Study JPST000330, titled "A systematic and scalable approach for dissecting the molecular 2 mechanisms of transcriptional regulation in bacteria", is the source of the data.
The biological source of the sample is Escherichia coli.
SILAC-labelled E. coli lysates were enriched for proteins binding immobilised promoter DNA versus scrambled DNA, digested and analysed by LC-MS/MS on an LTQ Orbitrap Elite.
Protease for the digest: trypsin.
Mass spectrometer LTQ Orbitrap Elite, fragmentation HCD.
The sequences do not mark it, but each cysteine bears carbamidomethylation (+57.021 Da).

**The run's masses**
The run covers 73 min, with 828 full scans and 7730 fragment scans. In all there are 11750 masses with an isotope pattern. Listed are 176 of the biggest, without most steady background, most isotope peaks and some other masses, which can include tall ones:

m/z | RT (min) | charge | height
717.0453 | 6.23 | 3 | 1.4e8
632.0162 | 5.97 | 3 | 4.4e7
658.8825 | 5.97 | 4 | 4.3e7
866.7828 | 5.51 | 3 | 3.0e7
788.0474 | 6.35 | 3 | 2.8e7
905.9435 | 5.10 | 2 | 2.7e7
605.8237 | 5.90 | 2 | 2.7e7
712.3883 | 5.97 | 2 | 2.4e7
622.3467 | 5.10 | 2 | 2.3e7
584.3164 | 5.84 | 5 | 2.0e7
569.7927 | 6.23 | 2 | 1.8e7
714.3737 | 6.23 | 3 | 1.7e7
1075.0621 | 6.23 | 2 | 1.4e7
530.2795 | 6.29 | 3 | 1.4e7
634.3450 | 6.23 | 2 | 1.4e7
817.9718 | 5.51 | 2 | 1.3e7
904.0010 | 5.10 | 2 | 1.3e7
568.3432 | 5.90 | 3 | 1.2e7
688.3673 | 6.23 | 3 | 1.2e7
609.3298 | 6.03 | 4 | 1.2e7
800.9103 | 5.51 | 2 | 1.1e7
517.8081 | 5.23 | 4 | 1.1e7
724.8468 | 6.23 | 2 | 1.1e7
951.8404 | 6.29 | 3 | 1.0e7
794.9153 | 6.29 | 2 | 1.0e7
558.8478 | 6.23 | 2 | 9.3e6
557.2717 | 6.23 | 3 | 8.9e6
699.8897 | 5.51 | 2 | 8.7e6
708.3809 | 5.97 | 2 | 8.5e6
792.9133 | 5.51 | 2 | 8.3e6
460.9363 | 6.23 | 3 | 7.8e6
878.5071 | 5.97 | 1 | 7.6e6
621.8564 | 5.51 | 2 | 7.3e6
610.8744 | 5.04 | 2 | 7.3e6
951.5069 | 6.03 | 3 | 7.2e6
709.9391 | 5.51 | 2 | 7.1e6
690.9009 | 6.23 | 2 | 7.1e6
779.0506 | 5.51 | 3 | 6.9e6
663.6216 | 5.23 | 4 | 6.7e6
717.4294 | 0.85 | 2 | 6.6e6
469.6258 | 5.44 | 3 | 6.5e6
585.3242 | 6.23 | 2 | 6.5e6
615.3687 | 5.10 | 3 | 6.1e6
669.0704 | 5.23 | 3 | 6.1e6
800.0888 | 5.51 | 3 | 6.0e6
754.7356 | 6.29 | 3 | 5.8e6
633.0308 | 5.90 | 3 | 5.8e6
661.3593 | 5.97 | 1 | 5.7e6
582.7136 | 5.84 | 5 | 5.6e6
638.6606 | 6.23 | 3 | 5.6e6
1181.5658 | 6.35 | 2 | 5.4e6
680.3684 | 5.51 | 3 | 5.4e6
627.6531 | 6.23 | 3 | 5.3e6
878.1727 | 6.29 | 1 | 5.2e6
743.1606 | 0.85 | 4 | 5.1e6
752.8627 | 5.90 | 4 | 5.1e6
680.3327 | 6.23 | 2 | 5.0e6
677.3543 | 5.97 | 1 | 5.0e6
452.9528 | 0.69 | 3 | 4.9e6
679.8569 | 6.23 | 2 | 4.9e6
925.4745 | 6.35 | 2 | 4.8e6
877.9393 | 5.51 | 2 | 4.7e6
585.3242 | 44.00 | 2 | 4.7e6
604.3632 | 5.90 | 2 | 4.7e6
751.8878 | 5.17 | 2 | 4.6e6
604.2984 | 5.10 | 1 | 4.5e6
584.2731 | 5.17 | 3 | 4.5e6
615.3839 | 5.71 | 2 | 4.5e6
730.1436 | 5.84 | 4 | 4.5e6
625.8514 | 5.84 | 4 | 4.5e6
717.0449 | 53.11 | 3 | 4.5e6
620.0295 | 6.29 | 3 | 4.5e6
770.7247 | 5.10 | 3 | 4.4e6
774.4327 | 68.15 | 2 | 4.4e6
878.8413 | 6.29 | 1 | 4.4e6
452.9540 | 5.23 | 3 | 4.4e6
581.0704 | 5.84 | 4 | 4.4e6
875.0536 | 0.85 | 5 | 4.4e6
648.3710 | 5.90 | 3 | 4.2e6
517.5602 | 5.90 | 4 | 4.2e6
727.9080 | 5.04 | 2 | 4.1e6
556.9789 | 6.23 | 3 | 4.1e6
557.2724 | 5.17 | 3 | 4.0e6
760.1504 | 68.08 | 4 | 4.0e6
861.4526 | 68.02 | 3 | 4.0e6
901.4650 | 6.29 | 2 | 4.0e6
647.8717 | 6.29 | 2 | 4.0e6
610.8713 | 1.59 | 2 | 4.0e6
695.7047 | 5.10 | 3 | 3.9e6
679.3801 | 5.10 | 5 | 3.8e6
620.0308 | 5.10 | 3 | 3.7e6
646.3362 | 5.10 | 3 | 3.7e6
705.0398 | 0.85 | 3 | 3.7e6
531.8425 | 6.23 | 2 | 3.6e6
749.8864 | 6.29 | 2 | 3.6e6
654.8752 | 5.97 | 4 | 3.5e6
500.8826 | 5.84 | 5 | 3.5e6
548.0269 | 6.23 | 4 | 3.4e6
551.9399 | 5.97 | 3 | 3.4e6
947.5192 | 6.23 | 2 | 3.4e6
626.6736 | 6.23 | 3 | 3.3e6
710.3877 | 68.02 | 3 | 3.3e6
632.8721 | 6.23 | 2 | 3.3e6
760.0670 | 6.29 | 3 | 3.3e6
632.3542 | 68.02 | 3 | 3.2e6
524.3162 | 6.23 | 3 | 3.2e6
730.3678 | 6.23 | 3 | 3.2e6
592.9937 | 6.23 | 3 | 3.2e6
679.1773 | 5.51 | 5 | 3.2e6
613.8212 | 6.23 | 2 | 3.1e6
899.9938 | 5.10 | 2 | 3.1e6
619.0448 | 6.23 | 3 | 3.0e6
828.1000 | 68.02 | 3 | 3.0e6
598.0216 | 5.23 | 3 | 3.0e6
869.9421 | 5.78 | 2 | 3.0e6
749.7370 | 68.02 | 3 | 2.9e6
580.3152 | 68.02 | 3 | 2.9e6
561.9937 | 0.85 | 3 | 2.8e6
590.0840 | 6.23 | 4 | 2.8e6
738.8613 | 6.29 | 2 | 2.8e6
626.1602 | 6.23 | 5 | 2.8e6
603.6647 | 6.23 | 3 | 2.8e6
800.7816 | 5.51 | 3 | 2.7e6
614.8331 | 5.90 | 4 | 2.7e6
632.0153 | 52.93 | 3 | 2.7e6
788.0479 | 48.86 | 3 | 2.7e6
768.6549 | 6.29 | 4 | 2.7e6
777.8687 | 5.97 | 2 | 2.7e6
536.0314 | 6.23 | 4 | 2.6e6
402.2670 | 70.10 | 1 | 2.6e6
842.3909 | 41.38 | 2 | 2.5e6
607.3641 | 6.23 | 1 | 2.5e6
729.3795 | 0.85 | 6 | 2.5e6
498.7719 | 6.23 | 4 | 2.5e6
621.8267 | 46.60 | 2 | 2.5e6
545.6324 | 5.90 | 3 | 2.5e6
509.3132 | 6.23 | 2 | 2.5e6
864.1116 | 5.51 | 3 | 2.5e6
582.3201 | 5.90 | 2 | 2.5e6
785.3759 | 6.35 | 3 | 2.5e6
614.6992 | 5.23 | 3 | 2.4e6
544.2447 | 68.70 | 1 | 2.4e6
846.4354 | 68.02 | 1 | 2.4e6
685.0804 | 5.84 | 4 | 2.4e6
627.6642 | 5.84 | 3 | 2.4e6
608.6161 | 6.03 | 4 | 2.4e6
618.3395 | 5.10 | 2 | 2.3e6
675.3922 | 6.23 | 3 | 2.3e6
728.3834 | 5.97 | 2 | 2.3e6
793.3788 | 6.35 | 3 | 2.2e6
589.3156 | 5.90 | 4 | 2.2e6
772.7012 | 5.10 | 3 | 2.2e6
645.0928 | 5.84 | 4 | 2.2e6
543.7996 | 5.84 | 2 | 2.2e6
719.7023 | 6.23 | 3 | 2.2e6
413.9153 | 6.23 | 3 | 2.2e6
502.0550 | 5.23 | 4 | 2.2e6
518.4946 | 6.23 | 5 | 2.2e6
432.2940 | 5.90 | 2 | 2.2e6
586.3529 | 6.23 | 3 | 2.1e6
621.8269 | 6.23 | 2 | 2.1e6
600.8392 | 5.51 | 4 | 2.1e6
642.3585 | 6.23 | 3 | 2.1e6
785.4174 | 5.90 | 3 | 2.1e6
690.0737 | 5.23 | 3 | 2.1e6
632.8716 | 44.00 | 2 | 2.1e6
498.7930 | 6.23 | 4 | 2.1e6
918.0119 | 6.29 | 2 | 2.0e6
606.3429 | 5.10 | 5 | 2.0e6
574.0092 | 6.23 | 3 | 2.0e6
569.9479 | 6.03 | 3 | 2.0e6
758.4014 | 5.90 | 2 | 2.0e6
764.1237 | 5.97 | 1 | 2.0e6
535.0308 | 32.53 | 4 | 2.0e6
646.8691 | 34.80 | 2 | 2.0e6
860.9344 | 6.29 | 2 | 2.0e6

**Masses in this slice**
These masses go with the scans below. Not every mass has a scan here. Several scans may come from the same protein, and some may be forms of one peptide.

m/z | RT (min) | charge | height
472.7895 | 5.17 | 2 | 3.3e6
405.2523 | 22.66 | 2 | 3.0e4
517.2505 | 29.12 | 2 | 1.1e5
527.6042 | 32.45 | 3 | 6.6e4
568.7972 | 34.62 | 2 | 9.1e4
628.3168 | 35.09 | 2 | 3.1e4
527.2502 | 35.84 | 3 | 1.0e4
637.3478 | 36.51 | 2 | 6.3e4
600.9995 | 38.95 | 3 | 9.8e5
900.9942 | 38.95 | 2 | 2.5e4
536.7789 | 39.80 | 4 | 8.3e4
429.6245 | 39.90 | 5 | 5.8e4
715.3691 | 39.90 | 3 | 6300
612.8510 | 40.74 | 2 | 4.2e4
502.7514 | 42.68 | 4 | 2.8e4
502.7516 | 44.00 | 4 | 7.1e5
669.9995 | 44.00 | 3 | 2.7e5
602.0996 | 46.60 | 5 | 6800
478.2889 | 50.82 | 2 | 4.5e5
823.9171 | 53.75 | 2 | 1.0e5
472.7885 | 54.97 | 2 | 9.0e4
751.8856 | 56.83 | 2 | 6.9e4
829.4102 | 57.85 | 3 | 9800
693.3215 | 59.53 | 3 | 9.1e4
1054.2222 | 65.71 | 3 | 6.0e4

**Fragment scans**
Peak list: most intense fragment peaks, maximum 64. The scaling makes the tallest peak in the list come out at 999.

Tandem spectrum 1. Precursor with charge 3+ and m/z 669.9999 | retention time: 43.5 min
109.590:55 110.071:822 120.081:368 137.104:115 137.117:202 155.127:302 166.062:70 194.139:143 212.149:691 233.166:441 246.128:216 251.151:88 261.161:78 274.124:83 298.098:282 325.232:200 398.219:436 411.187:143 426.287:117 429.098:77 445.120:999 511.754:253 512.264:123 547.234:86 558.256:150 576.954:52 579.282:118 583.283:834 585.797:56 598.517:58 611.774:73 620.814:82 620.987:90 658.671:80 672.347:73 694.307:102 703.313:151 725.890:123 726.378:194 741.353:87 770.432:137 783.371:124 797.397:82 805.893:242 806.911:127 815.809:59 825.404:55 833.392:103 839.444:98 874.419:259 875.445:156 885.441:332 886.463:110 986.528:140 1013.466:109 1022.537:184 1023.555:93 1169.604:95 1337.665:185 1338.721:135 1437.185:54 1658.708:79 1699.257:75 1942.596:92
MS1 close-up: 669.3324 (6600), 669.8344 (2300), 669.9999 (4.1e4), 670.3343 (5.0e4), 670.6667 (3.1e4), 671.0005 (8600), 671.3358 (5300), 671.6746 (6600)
Leading candidate: FLHCLPAFHDDQTTLGK[Label:13C(6)15N(2)]
Est. probability: 99%
From: Ornithine carbamoyltransferase (argI, Q8XCB8) (or a close relative)
Labelled peaks: 110.071 imm H, 120.081 imm F, 137.117 y1-H2O, 155.127 y1, 194.139 y2-H2O, 212.149 y2, 233.166 a2, 246.128 int(CL-CO), 251.151 int(LH), 261.161 b2, 274.124 int(CL), 298.098 int(HC), 325.232 y3, 398.219 b3, 426.287 y4, 511.754 y9++, 558.256 b4, 583.283 y15+++, 620.814 y11++, 805.893 y14++, 833.392 b14-H2O++, 874.419 y15++, 885.441 y8, 1337.665 y12

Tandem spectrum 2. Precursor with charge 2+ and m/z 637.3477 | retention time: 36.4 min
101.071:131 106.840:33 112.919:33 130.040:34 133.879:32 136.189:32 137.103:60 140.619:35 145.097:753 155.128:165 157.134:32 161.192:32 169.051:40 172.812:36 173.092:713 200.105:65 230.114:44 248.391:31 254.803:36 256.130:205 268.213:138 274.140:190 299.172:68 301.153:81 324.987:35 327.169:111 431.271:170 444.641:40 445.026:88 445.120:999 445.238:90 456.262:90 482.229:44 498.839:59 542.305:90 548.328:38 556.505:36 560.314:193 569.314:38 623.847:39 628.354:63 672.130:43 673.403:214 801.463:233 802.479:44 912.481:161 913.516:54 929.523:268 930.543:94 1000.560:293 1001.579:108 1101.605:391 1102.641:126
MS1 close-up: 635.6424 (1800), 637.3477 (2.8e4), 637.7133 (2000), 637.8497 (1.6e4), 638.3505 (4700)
Leading candidate: TATAQQLEYLK[Label:13C(6)15N(2)]
Est. probability: 99%
From: Adenine phosphoribosyltransferase (apt, Q8XD48)
Labelled peaks: 101.071 imm Q, 145.097 a2, 155.128 y1, 173.092 b2, 200.105 int(AQ), 256.130 b3-H2O, 268.213 y2, 274.140 b3, 301.153 int(TAQ), 327.169 b4-H2O, 431.271 y3, 456.262 y7-H2O++, 542.305 y4-H2O, 560.314 y4, 673.403 y5, 801.463 y6, 929.523 y7, 1000.560 y8, 1101.605 y9

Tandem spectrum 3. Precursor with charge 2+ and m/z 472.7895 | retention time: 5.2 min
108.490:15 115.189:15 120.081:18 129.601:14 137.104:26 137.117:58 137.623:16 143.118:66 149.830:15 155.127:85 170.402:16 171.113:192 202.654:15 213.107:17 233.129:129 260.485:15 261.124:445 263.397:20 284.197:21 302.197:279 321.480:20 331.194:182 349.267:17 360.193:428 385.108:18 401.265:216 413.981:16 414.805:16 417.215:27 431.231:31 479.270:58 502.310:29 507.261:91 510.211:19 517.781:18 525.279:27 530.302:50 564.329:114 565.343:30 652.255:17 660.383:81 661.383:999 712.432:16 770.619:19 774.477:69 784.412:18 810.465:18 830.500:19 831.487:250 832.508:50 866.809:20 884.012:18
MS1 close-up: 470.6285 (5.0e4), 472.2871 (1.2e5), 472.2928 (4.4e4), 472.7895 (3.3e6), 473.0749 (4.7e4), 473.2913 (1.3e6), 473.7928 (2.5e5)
Leading candidate: LGIPYVFK[Label:13C(6)15N(2)]
Est. probability: 99%
From: 2-dehydro-3-deoxyphosphooctonate aldolase (kdsA, Q8XDE7)
Labelled peaks: 120.081 imm F, 137.117 y1-H2O, 143.118 a2, 155.127 y1, 171.113 b2, 233.129 int(PY-CO), 261.124 int(PY), 284.197 b3, 302.197 y2, 331.194 y5++, 360.193 int(PYV), 401.265 y3, 431.231 int(GIPY), 507.261 int(PYVF), 564.329 y4, 661.383 y5, 831.487 y7

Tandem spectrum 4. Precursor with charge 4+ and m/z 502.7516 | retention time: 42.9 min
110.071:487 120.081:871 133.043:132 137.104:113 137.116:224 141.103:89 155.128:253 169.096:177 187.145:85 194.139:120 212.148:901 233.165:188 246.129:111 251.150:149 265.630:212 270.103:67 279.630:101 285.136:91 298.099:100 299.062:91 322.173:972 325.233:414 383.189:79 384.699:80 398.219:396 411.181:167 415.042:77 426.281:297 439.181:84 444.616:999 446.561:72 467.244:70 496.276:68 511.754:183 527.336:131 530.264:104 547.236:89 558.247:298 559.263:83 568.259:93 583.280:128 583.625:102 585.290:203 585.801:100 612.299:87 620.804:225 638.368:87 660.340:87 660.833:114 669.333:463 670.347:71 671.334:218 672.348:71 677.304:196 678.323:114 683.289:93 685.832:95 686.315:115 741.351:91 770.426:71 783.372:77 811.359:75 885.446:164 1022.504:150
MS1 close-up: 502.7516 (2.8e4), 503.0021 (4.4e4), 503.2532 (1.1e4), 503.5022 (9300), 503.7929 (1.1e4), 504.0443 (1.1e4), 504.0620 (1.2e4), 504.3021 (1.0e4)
The same neutral mass as scan 1, at another charge. Shared peaks include that scan's y1, y2, y3, y4, y8, y9++, y11++ and y15+++.
Leading candidate: FLHCLPAFHDDQTTLGK[Label:13C(6)15N(2)]
Est. probability: 99%
From: Ornithine carbamoyltransferase (argI, Q8XCB8) (or a close relative)
Labelled peaks: 110.071 imm H, 120.081 imm F, 133.043 imm C(cam), 137.116 y1-H2O, 141.103 int(PA-CO), 155.128 y1, 169.096 int(PA), 194.139 y2-H2O, 212.148 y2, 233.165 a2, 251.150 int(LH), 270.103 int(HC-CO), 279.630 b4++, 285.136 int(FH), 298.099 int(HC), 325.233 y3, 384.699 b6++, 398.219 b3, 411.181 int(LHC), 426.281 y4, 446.561 y12+++, 511.754 y9++, 527.336 y5, 558.247 b4, 583.280 y15+++, 585.290 y10++, 612.299 y11-NH3++, 620.804 y11++, 638.368 y6-NH3, 660.340 y12-H2O++, 669.333 y12++, 671.334 b5, 677.304 b11++, 770.426 y7, 885.446 y8, 1022.504 y9

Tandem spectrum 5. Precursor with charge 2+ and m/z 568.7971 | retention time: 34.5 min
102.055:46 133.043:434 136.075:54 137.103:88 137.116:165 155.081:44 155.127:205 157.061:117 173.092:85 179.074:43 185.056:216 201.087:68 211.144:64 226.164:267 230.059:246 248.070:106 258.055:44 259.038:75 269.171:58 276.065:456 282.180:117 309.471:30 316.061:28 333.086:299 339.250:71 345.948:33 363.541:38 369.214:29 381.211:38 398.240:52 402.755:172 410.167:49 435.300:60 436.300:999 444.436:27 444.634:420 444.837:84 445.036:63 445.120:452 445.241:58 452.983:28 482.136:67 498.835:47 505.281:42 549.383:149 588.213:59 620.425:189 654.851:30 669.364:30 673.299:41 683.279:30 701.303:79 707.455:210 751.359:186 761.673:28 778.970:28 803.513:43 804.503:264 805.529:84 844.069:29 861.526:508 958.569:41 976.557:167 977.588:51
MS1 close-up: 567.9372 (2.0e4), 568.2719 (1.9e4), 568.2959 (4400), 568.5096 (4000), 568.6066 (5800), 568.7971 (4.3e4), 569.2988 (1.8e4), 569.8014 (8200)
Leading candidate: CDGPSALPLAK[Label:13C(6)15N(2)]
Est. probability: 99%
From: 2-dehydro-3-deoxyphosphooctonate aldolase (kdsA, Q8XDE7)
Labelled peaks: 133.043 a1, 137.116 y1-H2O, 155.081 int(GP), 155.127 y1, 211.144 int(LP), 226.164 y2, 248.070 a2, 258.055 b2-H2O, 276.065 b2, 282.180 int(ALP), 333.086 b3, 339.250 y3, 369.214 int(PSAL), 402.755 y8++, 436.300 y4, 549.383 y5, 588.213 b6, 620.425 y6, 673.299 a7, 683.279 b7-H2O, 701.303 b7, 707.455 y7, 804.503 y8, 861.526 y9, 976.557 y10

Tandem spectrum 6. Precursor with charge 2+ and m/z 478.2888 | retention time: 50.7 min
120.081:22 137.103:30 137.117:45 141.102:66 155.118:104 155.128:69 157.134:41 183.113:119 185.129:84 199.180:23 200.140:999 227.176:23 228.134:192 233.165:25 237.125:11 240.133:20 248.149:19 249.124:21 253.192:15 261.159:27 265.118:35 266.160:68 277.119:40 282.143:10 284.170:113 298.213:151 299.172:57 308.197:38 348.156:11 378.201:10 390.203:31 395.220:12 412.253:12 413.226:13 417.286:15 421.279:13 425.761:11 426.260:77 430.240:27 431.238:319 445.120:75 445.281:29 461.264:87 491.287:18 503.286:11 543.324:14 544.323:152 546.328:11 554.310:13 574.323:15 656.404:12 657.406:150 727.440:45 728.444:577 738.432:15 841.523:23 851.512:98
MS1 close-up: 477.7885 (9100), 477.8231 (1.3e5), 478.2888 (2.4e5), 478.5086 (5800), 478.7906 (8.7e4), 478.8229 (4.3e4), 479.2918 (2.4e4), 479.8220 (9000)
Leading candidate: NIALIFEK[Label:13C(6)15N(2)]
Est. probability: 99%
From: Ornithine carbamoyltransferase (argI, Q8XCB8) (or a close relative)
Labelled peaks: 120.081 imm F, 137.117 y1-H2O, 155.128 y1, 157.134 int(IA-CO), 185.129 int(IA), 199.180 int(LI-CO), 200.140 a2, 227.176 int(LI), 228.134 b2, 233.165 int(IF-CO), 249.124 int(FE-CO), 261.159 int(IF), 266.160 y2-H2O, 277.119 int(FE), 282.143 b3-NH3, 284.170 y2, 298.213 int(IAL), 299.172 b3, 390.203 int(IFE), 412.253 b4, 413.226 y3-H2O, 431.238 y3, 445.281 int(ALIF), 503.286 int(LIFE), 544.323 y4, 657.406 y5, 728.444 y6, 841.523 y7

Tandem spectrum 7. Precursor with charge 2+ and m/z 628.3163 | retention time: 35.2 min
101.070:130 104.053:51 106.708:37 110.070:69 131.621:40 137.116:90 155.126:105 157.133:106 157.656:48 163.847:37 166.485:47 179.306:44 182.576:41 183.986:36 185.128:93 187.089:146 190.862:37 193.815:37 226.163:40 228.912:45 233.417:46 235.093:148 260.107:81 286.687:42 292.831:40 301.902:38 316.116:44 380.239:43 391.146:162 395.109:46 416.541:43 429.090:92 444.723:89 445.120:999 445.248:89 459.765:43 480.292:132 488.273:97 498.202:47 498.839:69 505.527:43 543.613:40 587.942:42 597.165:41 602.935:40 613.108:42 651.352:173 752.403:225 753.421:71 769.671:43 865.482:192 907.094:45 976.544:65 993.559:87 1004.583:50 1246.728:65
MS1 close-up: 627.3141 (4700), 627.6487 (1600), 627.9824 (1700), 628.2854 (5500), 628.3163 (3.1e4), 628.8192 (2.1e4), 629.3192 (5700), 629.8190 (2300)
Leading candidate: MMQLTGNPEVK[Label:13C(6)15N(2)]
Est. probability: 99%
From: Ornithine carbamoyltransferase (argI, Q8XCB8)
Labelled peaks: 101.070 imm Q, 104.053 imm M, 137.116 y1-H2O, 155.126 y1, 235.093 a2, 391.146 b3, 480.292 y4, 488.273 y9-H2O++, 651.352 y6, 752.403 y7, 865.482 y8, 993.559 y9

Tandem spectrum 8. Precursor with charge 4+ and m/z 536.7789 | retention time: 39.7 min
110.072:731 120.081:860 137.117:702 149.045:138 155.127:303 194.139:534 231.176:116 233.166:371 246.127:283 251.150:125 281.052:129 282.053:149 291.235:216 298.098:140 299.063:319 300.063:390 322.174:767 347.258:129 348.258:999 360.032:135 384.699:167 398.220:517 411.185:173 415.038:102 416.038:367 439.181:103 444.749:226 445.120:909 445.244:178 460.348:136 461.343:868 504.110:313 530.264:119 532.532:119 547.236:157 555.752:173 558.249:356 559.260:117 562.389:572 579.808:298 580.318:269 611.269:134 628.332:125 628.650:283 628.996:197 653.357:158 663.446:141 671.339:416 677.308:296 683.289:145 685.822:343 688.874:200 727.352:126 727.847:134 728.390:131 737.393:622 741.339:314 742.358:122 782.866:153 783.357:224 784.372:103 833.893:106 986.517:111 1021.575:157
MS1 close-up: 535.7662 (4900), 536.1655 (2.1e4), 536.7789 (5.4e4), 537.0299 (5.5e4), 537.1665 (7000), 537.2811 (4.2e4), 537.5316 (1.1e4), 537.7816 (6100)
Compared with scan 1, the neutral mass is about 136.11 Da heavier. Shared peaks include that scan's b3, b4 and y1. Moved by the same mass, divided by the ion's charge: scan 1's y2 to 348.258 (y3 here), y3 to 461.343 (y4 here), y4 to 562.389 (y5 here), y9++ to 579.808 (y10++ here), y11++ to 688.874 (y12++ here).
Leading candidate: FLHCLPAFHDDQTTLGK[Label:13C(6)15N(2)]K[Label:13C(6)15N(2)]
Est. probability: 99%
From: Ornithine carbamoyltransferase (argI, Q8XCB8)
Labelled peaks: 110.072 imm H, 120.081 imm F, 137.117 y1-H2O, 155.127 y1, 194.139 int(GK[Label:13C(6)15N(2)]), 231.176 y4++, 233.166 a2, 251.150 int(LH), 291.235 y2, 298.098 int(HC), 348.258 y3, 384.699 b6++, 398.220 b3, 411.185 int(LHC), 445.244 y8-NH3++, 461.343 y4, 532.532 parent-NH3++++, 558.249 b4, 562.389 y5, 579.808 y10++, 628.650 y16+++, 663.446 y6, 671.339 b5, 677.308 b11++, 688.874 y12++, 728.390 y13-H2O++, 737.393 y13++, 741.339 b12++, 782.866 b13-H2O++, 783.357 b13-NH3++

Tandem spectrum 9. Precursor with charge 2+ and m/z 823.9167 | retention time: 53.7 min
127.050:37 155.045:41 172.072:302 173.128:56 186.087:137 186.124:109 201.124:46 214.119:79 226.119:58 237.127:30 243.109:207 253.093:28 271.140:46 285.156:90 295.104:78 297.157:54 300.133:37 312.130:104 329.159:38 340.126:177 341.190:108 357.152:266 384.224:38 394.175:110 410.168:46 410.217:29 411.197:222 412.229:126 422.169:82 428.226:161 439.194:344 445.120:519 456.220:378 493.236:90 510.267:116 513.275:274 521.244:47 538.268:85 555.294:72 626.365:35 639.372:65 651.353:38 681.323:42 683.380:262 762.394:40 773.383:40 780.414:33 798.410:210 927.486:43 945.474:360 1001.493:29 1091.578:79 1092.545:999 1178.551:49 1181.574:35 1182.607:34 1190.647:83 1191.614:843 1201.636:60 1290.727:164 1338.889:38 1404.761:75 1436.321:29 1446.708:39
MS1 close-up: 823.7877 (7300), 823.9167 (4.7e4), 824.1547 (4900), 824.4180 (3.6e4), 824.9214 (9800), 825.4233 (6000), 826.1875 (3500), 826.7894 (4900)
Leading candidate: GNANVVFFDGITAGEK[Label:13C(6)15N(2)]
Est. probability: 99%
From: Leu/Ile/Val-binding protein (livJ, P0AD98)
Labelled peaks: 155.045 b2-NH3, 172.072 b2, 186.087 int(NA), 186.124 int(NV-CO), 214.119 int(NV), 243.109 b3, 285.156 int(ANV), 300.133 int(NAN), 329.159 a4, 340.126 b4-NH3, 341.190 y3, 357.152 b4, 384.224 int(ANVV), 412.229 y4, 428.226 a5, 439.194 b5-NH3, 456.220 b5, 513.275 y5, 538.268 b6-NH3, 555.294 b6, 626.365 y6, 683.380 y7, 798.410 y8, 945.474 y9, 1092.545 y10, 1191.614 y11

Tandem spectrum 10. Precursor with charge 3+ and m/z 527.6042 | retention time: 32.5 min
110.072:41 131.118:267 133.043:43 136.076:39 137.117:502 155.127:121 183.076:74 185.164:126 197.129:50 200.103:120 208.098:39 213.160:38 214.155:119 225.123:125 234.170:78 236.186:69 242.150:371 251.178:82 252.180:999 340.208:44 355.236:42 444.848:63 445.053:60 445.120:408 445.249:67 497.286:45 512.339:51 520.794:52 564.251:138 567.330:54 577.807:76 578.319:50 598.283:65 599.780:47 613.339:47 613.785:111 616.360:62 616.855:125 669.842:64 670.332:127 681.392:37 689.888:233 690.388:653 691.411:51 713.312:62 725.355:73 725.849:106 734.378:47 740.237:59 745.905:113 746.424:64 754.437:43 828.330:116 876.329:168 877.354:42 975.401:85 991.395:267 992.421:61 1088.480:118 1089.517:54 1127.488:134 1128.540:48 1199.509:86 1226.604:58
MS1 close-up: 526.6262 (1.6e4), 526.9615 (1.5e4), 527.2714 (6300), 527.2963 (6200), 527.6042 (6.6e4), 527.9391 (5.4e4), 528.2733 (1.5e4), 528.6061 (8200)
Leading candidate: LQIVK[Label:13C(6)15N(2)]YDDACDPK[Label:13C(6)15N(2)]
Est. probability: 99%
From: Leu/Ile/Val-binding protein (livJ, P0AD98)
Labelled peaks: 133.043 imm C(cam), 136.076 imm Y, 137.117 y1-H2O, 155.127 y1, 214.155 a2, 225.123 b2-NH3, 234.170 y2-H2O, 242.150 b2, 252.180 y2, 355.236 b3, 564.251 y9++, 598.283 y5, 613.785 y10++, 670.332 y11++, 713.312 y6, 725.355 y12-H2O++, 725.849 y12-NH3++, 828.330 y7, 991.395 y8, 1127.488 y9

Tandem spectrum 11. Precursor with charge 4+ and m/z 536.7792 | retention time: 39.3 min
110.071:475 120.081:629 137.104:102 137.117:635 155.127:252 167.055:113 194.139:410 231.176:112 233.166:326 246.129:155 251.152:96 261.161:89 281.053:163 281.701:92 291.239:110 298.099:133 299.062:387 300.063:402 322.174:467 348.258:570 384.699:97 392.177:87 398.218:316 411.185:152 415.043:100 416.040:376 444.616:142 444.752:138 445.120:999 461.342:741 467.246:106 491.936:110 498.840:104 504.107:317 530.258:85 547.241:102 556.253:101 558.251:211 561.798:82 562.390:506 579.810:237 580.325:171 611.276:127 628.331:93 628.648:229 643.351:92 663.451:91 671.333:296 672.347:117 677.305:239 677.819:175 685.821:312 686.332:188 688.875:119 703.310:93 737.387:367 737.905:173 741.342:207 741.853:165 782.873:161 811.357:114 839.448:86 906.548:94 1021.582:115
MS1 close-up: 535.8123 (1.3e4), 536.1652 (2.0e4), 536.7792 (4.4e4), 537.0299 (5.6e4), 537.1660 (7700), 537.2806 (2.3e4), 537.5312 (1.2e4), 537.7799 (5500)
The same precursor as scan 8 and at about the same time. Recurring here: that scan's y2, y3, y4, y4++, y5, y10++, y13++ and y16+++.
Leading candidate: FLHCLPAFHDDQTTLGK[Label:13C(6)15N(2)]K[Label:13C(6)15N(2)]
Est. probability: 99%
From: Ornithine carbamoyltransferase (argI, Q8XCB8)
Labelled peaks: 110.071 imm H, 120.081 imm F, 137.117 y1-H2O, 155.127 y1, 194.139 int(GK[Label:13C(6)15N(2)]), 231.176 y4++, 233.166 a2, 251.152 int(LH), 261.161 b2, 281.701 y5++, 291.239 y2, 298.099 int(HC), 348.258 y3, 384.699 b6++, 398.218 b3, 411.185 int(LHC), 444.752 y8-H2O++, 461.342 y4, 491.936 y13+++, 530.258 a4, 558.251 b4, 562.390 y5, 579.810 y10++, 628.648 y16+++, 671.333 b5, 677.305 b11++, 737.387 y13++, 741.342 b12++

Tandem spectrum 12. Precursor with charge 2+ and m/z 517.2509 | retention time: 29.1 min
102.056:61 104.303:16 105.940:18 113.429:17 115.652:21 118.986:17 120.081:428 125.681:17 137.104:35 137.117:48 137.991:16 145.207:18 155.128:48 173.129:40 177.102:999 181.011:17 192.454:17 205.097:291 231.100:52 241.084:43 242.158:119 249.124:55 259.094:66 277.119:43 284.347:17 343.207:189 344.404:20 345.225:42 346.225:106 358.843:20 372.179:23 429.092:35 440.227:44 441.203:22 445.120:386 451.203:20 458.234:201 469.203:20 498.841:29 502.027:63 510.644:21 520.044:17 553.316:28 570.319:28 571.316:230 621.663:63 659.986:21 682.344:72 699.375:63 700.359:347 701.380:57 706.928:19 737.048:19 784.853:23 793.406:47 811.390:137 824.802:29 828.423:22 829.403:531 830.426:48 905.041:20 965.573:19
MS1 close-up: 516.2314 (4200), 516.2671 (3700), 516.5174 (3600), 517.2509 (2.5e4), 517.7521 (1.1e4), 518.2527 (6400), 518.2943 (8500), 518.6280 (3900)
Leading candidate: GFEELDTSK[Label:13C(6)15N(2)]
Est. probability: 99%
From: 2-dehydro-3-deoxyphosphooctonate aldolase (kdsA, Q8XDE7)
Labelled peaks: 102.056 imm E, 120.081 imm F, 137.117 y1-H2O, 155.128 y1, 177.102 a2, 205.097 b2, 231.100 int(EE-CO), 241.084 int(EE-H2O), 242.158 y2, 249.124 int(FE-CO), 259.094 int(EE), 277.119 int(FE), 343.207 y3, 372.179 int(EEL), 440.227 y4-H2O, 441.203 y4-NH3, 458.234 y4, 571.316 y5, 682.344 y6-H2O, 700.359 y6, 811.390 y7-H2O, 829.403 y7

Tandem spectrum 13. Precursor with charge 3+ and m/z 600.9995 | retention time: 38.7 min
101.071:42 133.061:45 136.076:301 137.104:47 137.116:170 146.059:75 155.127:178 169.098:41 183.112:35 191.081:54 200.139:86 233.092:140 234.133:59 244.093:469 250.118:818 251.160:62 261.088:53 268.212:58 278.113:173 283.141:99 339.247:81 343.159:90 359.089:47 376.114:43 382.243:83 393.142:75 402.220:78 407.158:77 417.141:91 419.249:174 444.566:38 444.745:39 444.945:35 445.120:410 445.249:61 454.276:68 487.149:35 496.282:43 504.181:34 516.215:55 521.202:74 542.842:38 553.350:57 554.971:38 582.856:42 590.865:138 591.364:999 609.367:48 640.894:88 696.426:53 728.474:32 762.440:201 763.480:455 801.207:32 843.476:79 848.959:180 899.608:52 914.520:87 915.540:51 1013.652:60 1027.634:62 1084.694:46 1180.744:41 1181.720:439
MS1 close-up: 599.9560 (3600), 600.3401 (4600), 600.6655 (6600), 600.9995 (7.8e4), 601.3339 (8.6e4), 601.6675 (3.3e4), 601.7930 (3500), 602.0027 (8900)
Leading candidate: NYDQVPANK[Label:13C(6)15N(2)]PIVDAIK[Label:13C(6)15N(2)]
Est. probability: 99%
From: Leu/Ile/Val-binding protein (livJ, P0AD98)
Labelled peaks: 101.071 imm Q, 136.076 imm Y, 137.116 y1-H2O, 155.127 y1, 169.098 int(PA), 244.093 int(DQ), 250.118 a2, 251.160 int(NK[Label:13C(6)15N(2)]), 261.088 b2-NH3, 268.212 y2, 278.113 b2, 283.141 int(PAN), 339.247 y3, 343.159 int(DQV), 376.114 b3-NH3, 382.243 y7++, 393.142 b3, 407.158 int(YDQ), 419.249 int(PANK[Label:13C(6)15N(2)]), 454.276 y4, 504.181 b4-NH3, 521.202 b4, 542.842 y10++, 553.350 y5, 582.856 y11-NH3++, 591.364 y11++, 640.894 y12++, 696.426 y13-NH3++, 762.440 y14++, 763.480 y7, 1181.720 y11

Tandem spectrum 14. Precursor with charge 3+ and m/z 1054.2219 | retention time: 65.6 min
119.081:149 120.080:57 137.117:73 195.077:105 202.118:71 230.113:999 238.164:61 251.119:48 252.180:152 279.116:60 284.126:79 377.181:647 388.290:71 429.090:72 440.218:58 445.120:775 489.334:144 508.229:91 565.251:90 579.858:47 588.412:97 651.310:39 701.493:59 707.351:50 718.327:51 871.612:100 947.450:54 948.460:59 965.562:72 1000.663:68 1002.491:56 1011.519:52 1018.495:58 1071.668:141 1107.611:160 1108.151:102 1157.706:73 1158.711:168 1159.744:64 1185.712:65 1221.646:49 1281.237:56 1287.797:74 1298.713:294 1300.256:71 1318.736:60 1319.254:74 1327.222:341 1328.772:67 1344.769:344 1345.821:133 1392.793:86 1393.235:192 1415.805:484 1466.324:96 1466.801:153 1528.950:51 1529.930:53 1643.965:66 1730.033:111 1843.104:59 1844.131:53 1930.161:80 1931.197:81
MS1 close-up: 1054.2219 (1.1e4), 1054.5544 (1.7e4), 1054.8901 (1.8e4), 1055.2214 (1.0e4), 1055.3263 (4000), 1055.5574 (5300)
Leading candidate: TQFMGPEGVANVSLSNIAGESAEGLLVTK[Label:13C(6)15N(2)]PK[Label:13C(6)15N(2)]
Est. probability: 99%
From: Leu/Ile/Val-binding protein (livJ, P0AD98)
Labelled peaks: 120.080 imm F, 137.117 y1-H2O, 202.118 a2, 230.113 b2, 238.164 int(TK[Label:13C(6)15N(2)]), 251.119 int(FM-CO), 252.180 y2, 279.116 int(FM), 284.126 int(GPE), 377.181 b3, 388.290 y3, 489.334 y4, 508.229 b4, 565.251 b5, 579.858 y11++, 588.412 y5, 701.493 y6, 871.612 y8, 965.562 y19++, 1071.668 y10, 1107.611 y22++, 1158.711 y11, 1298.713 y26++, 1327.222 y27++, 1344.769 y13, 1415.805 y14

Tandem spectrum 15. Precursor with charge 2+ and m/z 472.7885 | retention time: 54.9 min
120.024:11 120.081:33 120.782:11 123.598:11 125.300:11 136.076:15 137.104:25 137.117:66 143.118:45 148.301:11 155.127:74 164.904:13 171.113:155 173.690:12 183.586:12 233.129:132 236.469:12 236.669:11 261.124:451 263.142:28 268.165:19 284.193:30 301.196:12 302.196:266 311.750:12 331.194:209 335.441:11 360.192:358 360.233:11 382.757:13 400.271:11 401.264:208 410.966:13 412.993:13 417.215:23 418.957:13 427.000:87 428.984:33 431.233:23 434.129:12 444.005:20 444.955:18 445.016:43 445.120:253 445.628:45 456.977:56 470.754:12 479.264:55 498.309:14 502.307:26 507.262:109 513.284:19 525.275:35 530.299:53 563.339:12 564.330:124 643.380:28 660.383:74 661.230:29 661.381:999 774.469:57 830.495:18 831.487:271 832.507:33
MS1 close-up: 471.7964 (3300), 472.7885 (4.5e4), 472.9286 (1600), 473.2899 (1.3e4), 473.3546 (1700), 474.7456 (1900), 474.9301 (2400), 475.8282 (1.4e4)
Same precursor as scan 3, but 50 min later. Recurring here: scan 3's b3, y1, y2, y3, y4, y5, y5++ and y7.
Leading candidate: LGIPYVFK[Label:13C(6)15N(2)]
Est. probability: 99%
From: 2-dehydro-3-deoxyphosphooctonate aldolase (kdsA, Q8XDE7)
Labelled peaks: 120.081 imm F, 136.076 imm Y, 137.117 y1-H2O, 143.118 a2, 155.127 y1, 171.113 b2, 233.129 int(PY-CO), 261.124 int(PY), 268.165 int(GIP), 284.193 b3, 302.196 y2, 331.194 y5++, 360.192 int(PYV), 401.264 y3, 431.233 int(GIPY), 507.262 int(PYVF), 564.330 y4, 643.380 b6, 661.381 y5, 774.469 y6, 831.487 y7

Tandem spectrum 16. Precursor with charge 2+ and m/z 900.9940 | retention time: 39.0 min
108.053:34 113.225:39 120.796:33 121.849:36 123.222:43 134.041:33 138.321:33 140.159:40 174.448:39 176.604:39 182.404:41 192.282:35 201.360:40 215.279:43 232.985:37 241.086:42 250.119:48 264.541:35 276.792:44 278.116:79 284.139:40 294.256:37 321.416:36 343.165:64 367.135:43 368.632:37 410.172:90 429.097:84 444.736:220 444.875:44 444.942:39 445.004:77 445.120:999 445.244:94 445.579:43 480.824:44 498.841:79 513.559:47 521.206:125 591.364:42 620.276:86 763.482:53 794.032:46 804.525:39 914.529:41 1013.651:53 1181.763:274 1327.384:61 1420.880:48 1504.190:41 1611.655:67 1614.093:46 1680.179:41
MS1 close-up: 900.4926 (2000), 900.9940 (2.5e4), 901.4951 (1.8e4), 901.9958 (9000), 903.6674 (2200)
Leading candidate: NYDQVPANK[Label:13C(6)15N(2)]PIVDAIK[Label:13C(6)15N(2)]
Est. probability: 35%
From: Leu/Ile/Val-binding protein (livJ, P0AD98), if the peptide is right
Labelled peaks: 250.119 a2, 278.116 b2, 521.206 b4, 591.364 y11++, 620.276 b5, 763.482 y7, 1013.651 y9

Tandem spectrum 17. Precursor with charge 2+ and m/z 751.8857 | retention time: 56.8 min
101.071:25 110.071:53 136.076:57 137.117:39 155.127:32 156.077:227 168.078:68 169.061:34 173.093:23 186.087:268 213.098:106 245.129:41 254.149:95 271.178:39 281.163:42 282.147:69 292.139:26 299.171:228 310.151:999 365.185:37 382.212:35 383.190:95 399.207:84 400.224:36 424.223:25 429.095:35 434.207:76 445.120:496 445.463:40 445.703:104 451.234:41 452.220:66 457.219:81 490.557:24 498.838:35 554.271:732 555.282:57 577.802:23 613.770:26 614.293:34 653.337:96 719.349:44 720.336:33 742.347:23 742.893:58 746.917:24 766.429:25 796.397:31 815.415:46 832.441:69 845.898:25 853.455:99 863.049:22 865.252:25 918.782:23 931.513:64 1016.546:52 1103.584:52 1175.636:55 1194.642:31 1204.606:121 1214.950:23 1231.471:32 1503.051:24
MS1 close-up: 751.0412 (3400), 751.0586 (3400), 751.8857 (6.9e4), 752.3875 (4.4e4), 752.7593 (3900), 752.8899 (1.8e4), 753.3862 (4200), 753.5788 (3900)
Leading candidate: QGITSYSLVPFPGH
Est. probability: 99%
From: Adenine phosphoribosyltransferase (apt, Q8XD48)
Labelled peaks: 101.071 a1, 110.071 imm H, 136.076 imm Y, 156.077 y1, 168.078 b2-H2O, 169.061 b2-NH3, 186.087 b2, 213.098 y2, 245.129 int(PF), 271.178 a3, 281.163 b3-H2O, 282.147 b3-NH3, 292.139 y3-H2O, 299.171 b3, 310.151 y3, 382.212 b4-H2O, 383.190 b4-NH3, 457.219 y4, 554.271 y5, 653.337 y6, 766.429 y7, 853.455 y8, 1204.606 y11

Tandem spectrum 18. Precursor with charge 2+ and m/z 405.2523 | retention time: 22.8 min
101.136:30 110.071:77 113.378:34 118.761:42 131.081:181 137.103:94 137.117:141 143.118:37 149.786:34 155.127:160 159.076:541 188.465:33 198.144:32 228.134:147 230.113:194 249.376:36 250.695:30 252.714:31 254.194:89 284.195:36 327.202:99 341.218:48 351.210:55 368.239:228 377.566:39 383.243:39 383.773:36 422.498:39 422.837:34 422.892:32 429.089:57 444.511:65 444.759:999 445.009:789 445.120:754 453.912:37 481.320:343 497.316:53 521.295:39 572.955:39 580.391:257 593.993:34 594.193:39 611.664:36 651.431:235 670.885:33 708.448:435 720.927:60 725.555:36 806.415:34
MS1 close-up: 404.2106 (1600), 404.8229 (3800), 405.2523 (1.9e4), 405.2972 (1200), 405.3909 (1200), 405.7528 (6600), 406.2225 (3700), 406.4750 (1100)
Leading candidate: TGAVINVK[Label:13C(6)15N(2)]
Est. probability: 99%
From: 2-dehydro-3-deoxyphosphooctonate aldolase (kdsA, Q8XDE7)
Labelled peaks: 131.081 a2, 137.117 y1-H2O, 155.127 y1, 159.076 b2, 228.134 int(GAV), 230.113 b3, 254.194 y2, 284.195 int(AVI), 327.202 int(VIN), 341.218 int(GAVI), 351.210 y3-NH3, 368.239 y3, 481.320 y4, 580.391 y5, 651.431 y6, 708.448 y7

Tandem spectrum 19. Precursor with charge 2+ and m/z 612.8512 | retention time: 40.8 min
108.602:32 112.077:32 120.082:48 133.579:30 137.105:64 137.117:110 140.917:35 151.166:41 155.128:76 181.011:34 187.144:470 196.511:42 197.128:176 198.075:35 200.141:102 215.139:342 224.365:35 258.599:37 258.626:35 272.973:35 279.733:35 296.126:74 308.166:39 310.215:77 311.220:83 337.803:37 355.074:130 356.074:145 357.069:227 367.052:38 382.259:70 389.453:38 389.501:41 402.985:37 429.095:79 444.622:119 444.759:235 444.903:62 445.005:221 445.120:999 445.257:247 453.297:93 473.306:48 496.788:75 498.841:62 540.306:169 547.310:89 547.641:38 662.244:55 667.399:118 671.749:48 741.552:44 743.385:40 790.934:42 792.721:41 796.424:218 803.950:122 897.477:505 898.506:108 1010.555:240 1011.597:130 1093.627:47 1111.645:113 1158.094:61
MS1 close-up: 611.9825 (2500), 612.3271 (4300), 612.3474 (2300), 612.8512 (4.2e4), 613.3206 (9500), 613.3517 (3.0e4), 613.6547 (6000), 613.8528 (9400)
Leading candidate: ITLTEDVAAGVK[Label:13C(6)15N(2)]
Est. probability: 99%
From: a variant or close relative of Ornithine carbamoyltransferase (argI, Q8XCB8)
Labelled peaks: 137.117 y1-H2O, 155.128 y1, 187.144 a2, 197.128 b2-H2O, 215.139 b2, 310.215 b3-H2O, 311.220 y3, 382.259 y4, 453.297 y5, 496.788 y10-H2O++, 540.306 b5-H2O, 547.310 y11-H2O++, 667.399 y7, 796.424 y8, 897.477 y9, 1010.555 y10

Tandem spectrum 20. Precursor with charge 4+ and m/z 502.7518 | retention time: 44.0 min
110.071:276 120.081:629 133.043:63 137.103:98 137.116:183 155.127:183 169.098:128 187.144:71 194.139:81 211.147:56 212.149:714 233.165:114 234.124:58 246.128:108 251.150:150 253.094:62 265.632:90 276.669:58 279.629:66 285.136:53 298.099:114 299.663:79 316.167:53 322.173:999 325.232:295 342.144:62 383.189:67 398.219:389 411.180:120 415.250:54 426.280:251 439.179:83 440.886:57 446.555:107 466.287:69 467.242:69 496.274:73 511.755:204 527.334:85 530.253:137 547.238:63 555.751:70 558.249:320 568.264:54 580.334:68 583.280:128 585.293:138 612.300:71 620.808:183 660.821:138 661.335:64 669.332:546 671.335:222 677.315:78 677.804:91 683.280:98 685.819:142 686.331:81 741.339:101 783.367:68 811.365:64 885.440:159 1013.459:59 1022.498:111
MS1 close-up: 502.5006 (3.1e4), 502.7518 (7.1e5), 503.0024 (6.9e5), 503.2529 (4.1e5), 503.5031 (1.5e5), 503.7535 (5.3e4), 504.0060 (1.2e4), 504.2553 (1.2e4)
Same neutral mass as scan 1, at another charge. Shared peaks include that scan's y1, y2, y3, y4, y8, y9++, y11++ and y15+++.
Leading candidate: FLHCLPAFHDDQTTLGK[Label:13C(6)15N(2)]
Est. probability: 99%
From: Ornithine carbamoyltransferase (argI, Q8XCB8) (or a close relative)
Labelled peaks: 110.071 imm H, 120.081 imm F, 133.043 imm C(cam), 137.116 y1-H2O, 155.127 y1, 169.098 int(PA), 194.139 y2-H2O, 212.149 y2, 233.165 a2, 251.150 int(LH), 253.094 int(HD), 279.629 b4++, 285.136 int(FH), 298.099 int(HC), 316.167 int(PAF), 325.232 y3, 398.219 b3, 411.180 int(LHC), 426.280 y4, 446.555 y12+++, 511.755 y9++, 527.334 y5, 530.253 a4, 558.249 b4, 583.280 y15+++, 585.293 y10++, 612.300 y11-NH3++, 620.808 y11++, 660.821 y12-NH3++, 669.332 y12++, 671.335 b5, 677.315 b11++, 683.280 int(PAFHDD), 741.339 b12++, 885.440 y8, 1022.498 y9

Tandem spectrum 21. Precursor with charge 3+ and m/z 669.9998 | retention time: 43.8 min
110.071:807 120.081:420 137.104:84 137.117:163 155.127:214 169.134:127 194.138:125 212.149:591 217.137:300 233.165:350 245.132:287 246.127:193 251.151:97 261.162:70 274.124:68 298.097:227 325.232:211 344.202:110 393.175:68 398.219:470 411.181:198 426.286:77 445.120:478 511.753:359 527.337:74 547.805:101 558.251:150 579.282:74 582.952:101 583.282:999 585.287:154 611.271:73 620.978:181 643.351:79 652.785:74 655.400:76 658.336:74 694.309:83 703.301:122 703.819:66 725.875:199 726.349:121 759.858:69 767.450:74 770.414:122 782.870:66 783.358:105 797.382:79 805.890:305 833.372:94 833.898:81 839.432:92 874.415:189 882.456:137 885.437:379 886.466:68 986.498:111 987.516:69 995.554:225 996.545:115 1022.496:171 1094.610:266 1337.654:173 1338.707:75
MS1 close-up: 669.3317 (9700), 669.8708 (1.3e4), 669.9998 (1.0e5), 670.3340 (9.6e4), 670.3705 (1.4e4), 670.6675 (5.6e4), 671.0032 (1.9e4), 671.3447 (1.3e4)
Same neutral mass as scan 4, in a different charge state. Recurring here: scan 4's y4, y5, y7, y8, y9, y9++, y10++ and y15+++.
Leading candidate: FLHCLPAFHDDQTTLGK[Label:13C(6)15N(2)]
Est. probability: 99%
From: Ornithine carbamoyltransferase (argI, Q8XCB8) (or a close relative)
Labelled peaks: 110.071 imm H, 120.081 imm F, 137.117 y1-H2O, 155.127 y1, 194.138 y2-H2O, 212.149 y2, 233.165 a2, 246.127 int(CL-CO), 251.151 int(LH), 261.162 b2, 274.124 int(CL), 298.097 int(HC), 325.232 y3, 398.219 b3, 411.181 int(LHC), 426.286 y4, 511.753 y9++, 527.337 y5, 558.251 b4, 583.282 y15+++, 585.287 y10++, 620.978 y16+++, 725.875 y13++, 770.414 y7, 783.358 b13-NH3++, 797.382 y14-NH3++, 805.890 y14++, 833.372 b14-H2O++, 839.432 b7, 874.415 y15++, 885.437 y8, 986.498 b8, 1022.496 y9, 1337.654 y12

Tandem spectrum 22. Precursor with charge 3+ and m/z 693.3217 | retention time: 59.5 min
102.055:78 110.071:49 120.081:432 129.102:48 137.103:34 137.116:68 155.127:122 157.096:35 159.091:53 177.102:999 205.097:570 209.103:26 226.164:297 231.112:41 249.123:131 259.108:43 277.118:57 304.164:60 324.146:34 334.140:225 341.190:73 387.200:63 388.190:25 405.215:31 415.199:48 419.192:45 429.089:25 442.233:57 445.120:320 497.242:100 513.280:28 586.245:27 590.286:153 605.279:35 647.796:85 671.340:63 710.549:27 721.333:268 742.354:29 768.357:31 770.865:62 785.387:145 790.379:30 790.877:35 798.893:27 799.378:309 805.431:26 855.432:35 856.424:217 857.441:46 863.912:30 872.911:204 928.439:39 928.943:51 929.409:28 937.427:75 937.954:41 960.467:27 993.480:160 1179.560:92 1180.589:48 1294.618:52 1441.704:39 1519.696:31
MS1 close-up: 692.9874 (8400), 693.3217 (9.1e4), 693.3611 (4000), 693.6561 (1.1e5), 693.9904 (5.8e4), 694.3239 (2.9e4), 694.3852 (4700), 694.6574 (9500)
Leading candidate: GFEFGVFDWHANGTATDAK[Label:13C(6)15N(2)]
Est. probability: 99%
From: Leu/Ile/Val-binding protein (livJ, P0AD98)
Labelled peaks: 102.055 imm E, 110.071 imm H, 120.081 imm F, 129.102 int(GV-CO), 137.116 y1-H2O, 155.127 y1, 157.096 int(GV), 159.091 imm W, 177.102 a2, 205.097 b2, 209.103 int(HA), 226.164 y2, 249.123 int(FE-CO), 259.108 int(FE-H2O), 277.118 int(FE), 304.164 int(FGV), 324.146 int(WH), 334.140 b3, 341.190 y3, 419.192 int(GVFD), 442.233 y4, 497.242 y10++, 513.280 y5, 590.286 y11++, 647.796 y12++, 671.340 y7, 721.333 y13++, 768.357 y8-NH3, 770.865 y14++, 785.387 y8, 790.379 y15-H2O++, 790.877 y15-H2O++ M+1, 799.378 y15++, 856.424 y9, 863.912 y16-H2O++, 872.911 y16++, 928.439 y17-H2O++, 928.943 y17-H2O++ M+1, 937.427 y17++, 993.480 y10, 1179.560 y11

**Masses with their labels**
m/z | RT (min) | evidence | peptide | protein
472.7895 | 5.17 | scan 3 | LGIPYVFK[Label:13C(6)15N(2)] | kdsA
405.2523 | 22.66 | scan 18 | TGAVINVK[Label:13C(6)15N(2)] | kdsA
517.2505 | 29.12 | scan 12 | GFEELDTSK[Label:13C(6)15N(2)] | kdsA
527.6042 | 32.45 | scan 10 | LQIVK[Label:13C(6)15N(2)]YDDACDPK[Label:13C(6)15N(2)] | livJ
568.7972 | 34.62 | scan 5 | CDGPSALPLAK[Label:13C(6)15N(2)] | kdsA
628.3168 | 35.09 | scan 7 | MMQLTGNPEVK[Label:13C(6)15N(2)] | argI
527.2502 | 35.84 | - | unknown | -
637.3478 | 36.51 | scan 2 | TATAQQLEYLK[Label:13C(6)15N(2)] | apt
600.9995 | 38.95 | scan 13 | NYDQVPANK[Label:13C(6)15N(2)]PIVDAIK[Label:13C(6)15N(2)] | livJ
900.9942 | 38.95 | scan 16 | NYDQVPANK[Label:13C(6)15N(2)]PIVDAIK[Label:13C(6)15N(2)] (only a guess) | livJ, if the peptide is right
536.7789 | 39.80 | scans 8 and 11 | FLHCLPAFHDDQTTLGK[Label:13C(6)15N(2)]K[Label:13C(6)15N(2)] | argI
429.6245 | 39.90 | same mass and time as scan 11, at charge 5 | FLHCLPAFHDDQTTLGK[Label:13C(6)15N(2)]K[Label:13C(6)15N(2)] | argI
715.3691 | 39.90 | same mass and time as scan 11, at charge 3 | FLHCLPAFHDDQTTLGK[Label:13C(6)15N(2)]K[Label:13C(6)15N(2)] | argI
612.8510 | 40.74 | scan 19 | ITLTEDVAAGVK[Label:13C(6)15N(2)] | a variant or close relative of argI
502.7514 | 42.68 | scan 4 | FLHCLPAFHDDQTTLGK[Label:13C(6)15N(2)] | argI (or a close relative)
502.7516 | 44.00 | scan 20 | FLHCLPAFHDDQTTLGK[Label:13C(6)15N(2)] | argI (or a close relative)
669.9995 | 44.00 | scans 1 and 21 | FLHCLPAFHDDQTTLGK[Label:13C(6)15N(2)] | argI (or a close relative)
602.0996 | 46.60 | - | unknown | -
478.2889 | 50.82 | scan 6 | NIALIFEK[Label:13C(6)15N(2)] | argI (or a close relative)
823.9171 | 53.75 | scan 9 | GNANVVFFDGITAGEK[Label:13C(6)15N(2)] | livJ
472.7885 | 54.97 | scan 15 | LGIPYVFK[Label:13C(6)15N(2)] | kdsA
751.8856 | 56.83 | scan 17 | QGITSYSLVPFPGH | apt
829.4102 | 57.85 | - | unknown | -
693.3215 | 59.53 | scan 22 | GFEFGVFDWHANGTATDAK[Label:13C(6)15N(2)] | livJ
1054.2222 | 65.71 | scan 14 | TQFMGPEGVANVSLSNIAGESAEGLLVTK[Label:13C(6)15N(2)]PK[Label:13C(6)15N(2)] | livJ

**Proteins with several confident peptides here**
- Scans 1, 4, 6, 7, 8, 11, 19, 20 and 21: 5 peptides of Ornithine carbamoyltransferase (argI, Q8XCB8) or of its close relatives.
- Scans 2 and 17: 2 peptides of Adenine phosphoribosyltransferase (apt, Q8XD48). These scans cover residues 2-12 and 170-183 of its 183 residues.
- Scans 3, 5, 12, 15 and 18: 4 peptides of 2-dehydro-3-deoxyphosphooctonate aldolase (kdsA, Q8XDE7). These scans cover residues 48-55, 131-138, 249-259 and 276-284 of its 284 residues.
- Scans 9, 10, 13, 14 and 22: 5 peptides of Leu/Ile/Val-binding protein (livJ, P0AD98). These scans cover residues 67-79, 188-203, 243-289 and 349-367 of its 367 residues. Scan 16 may belong here too.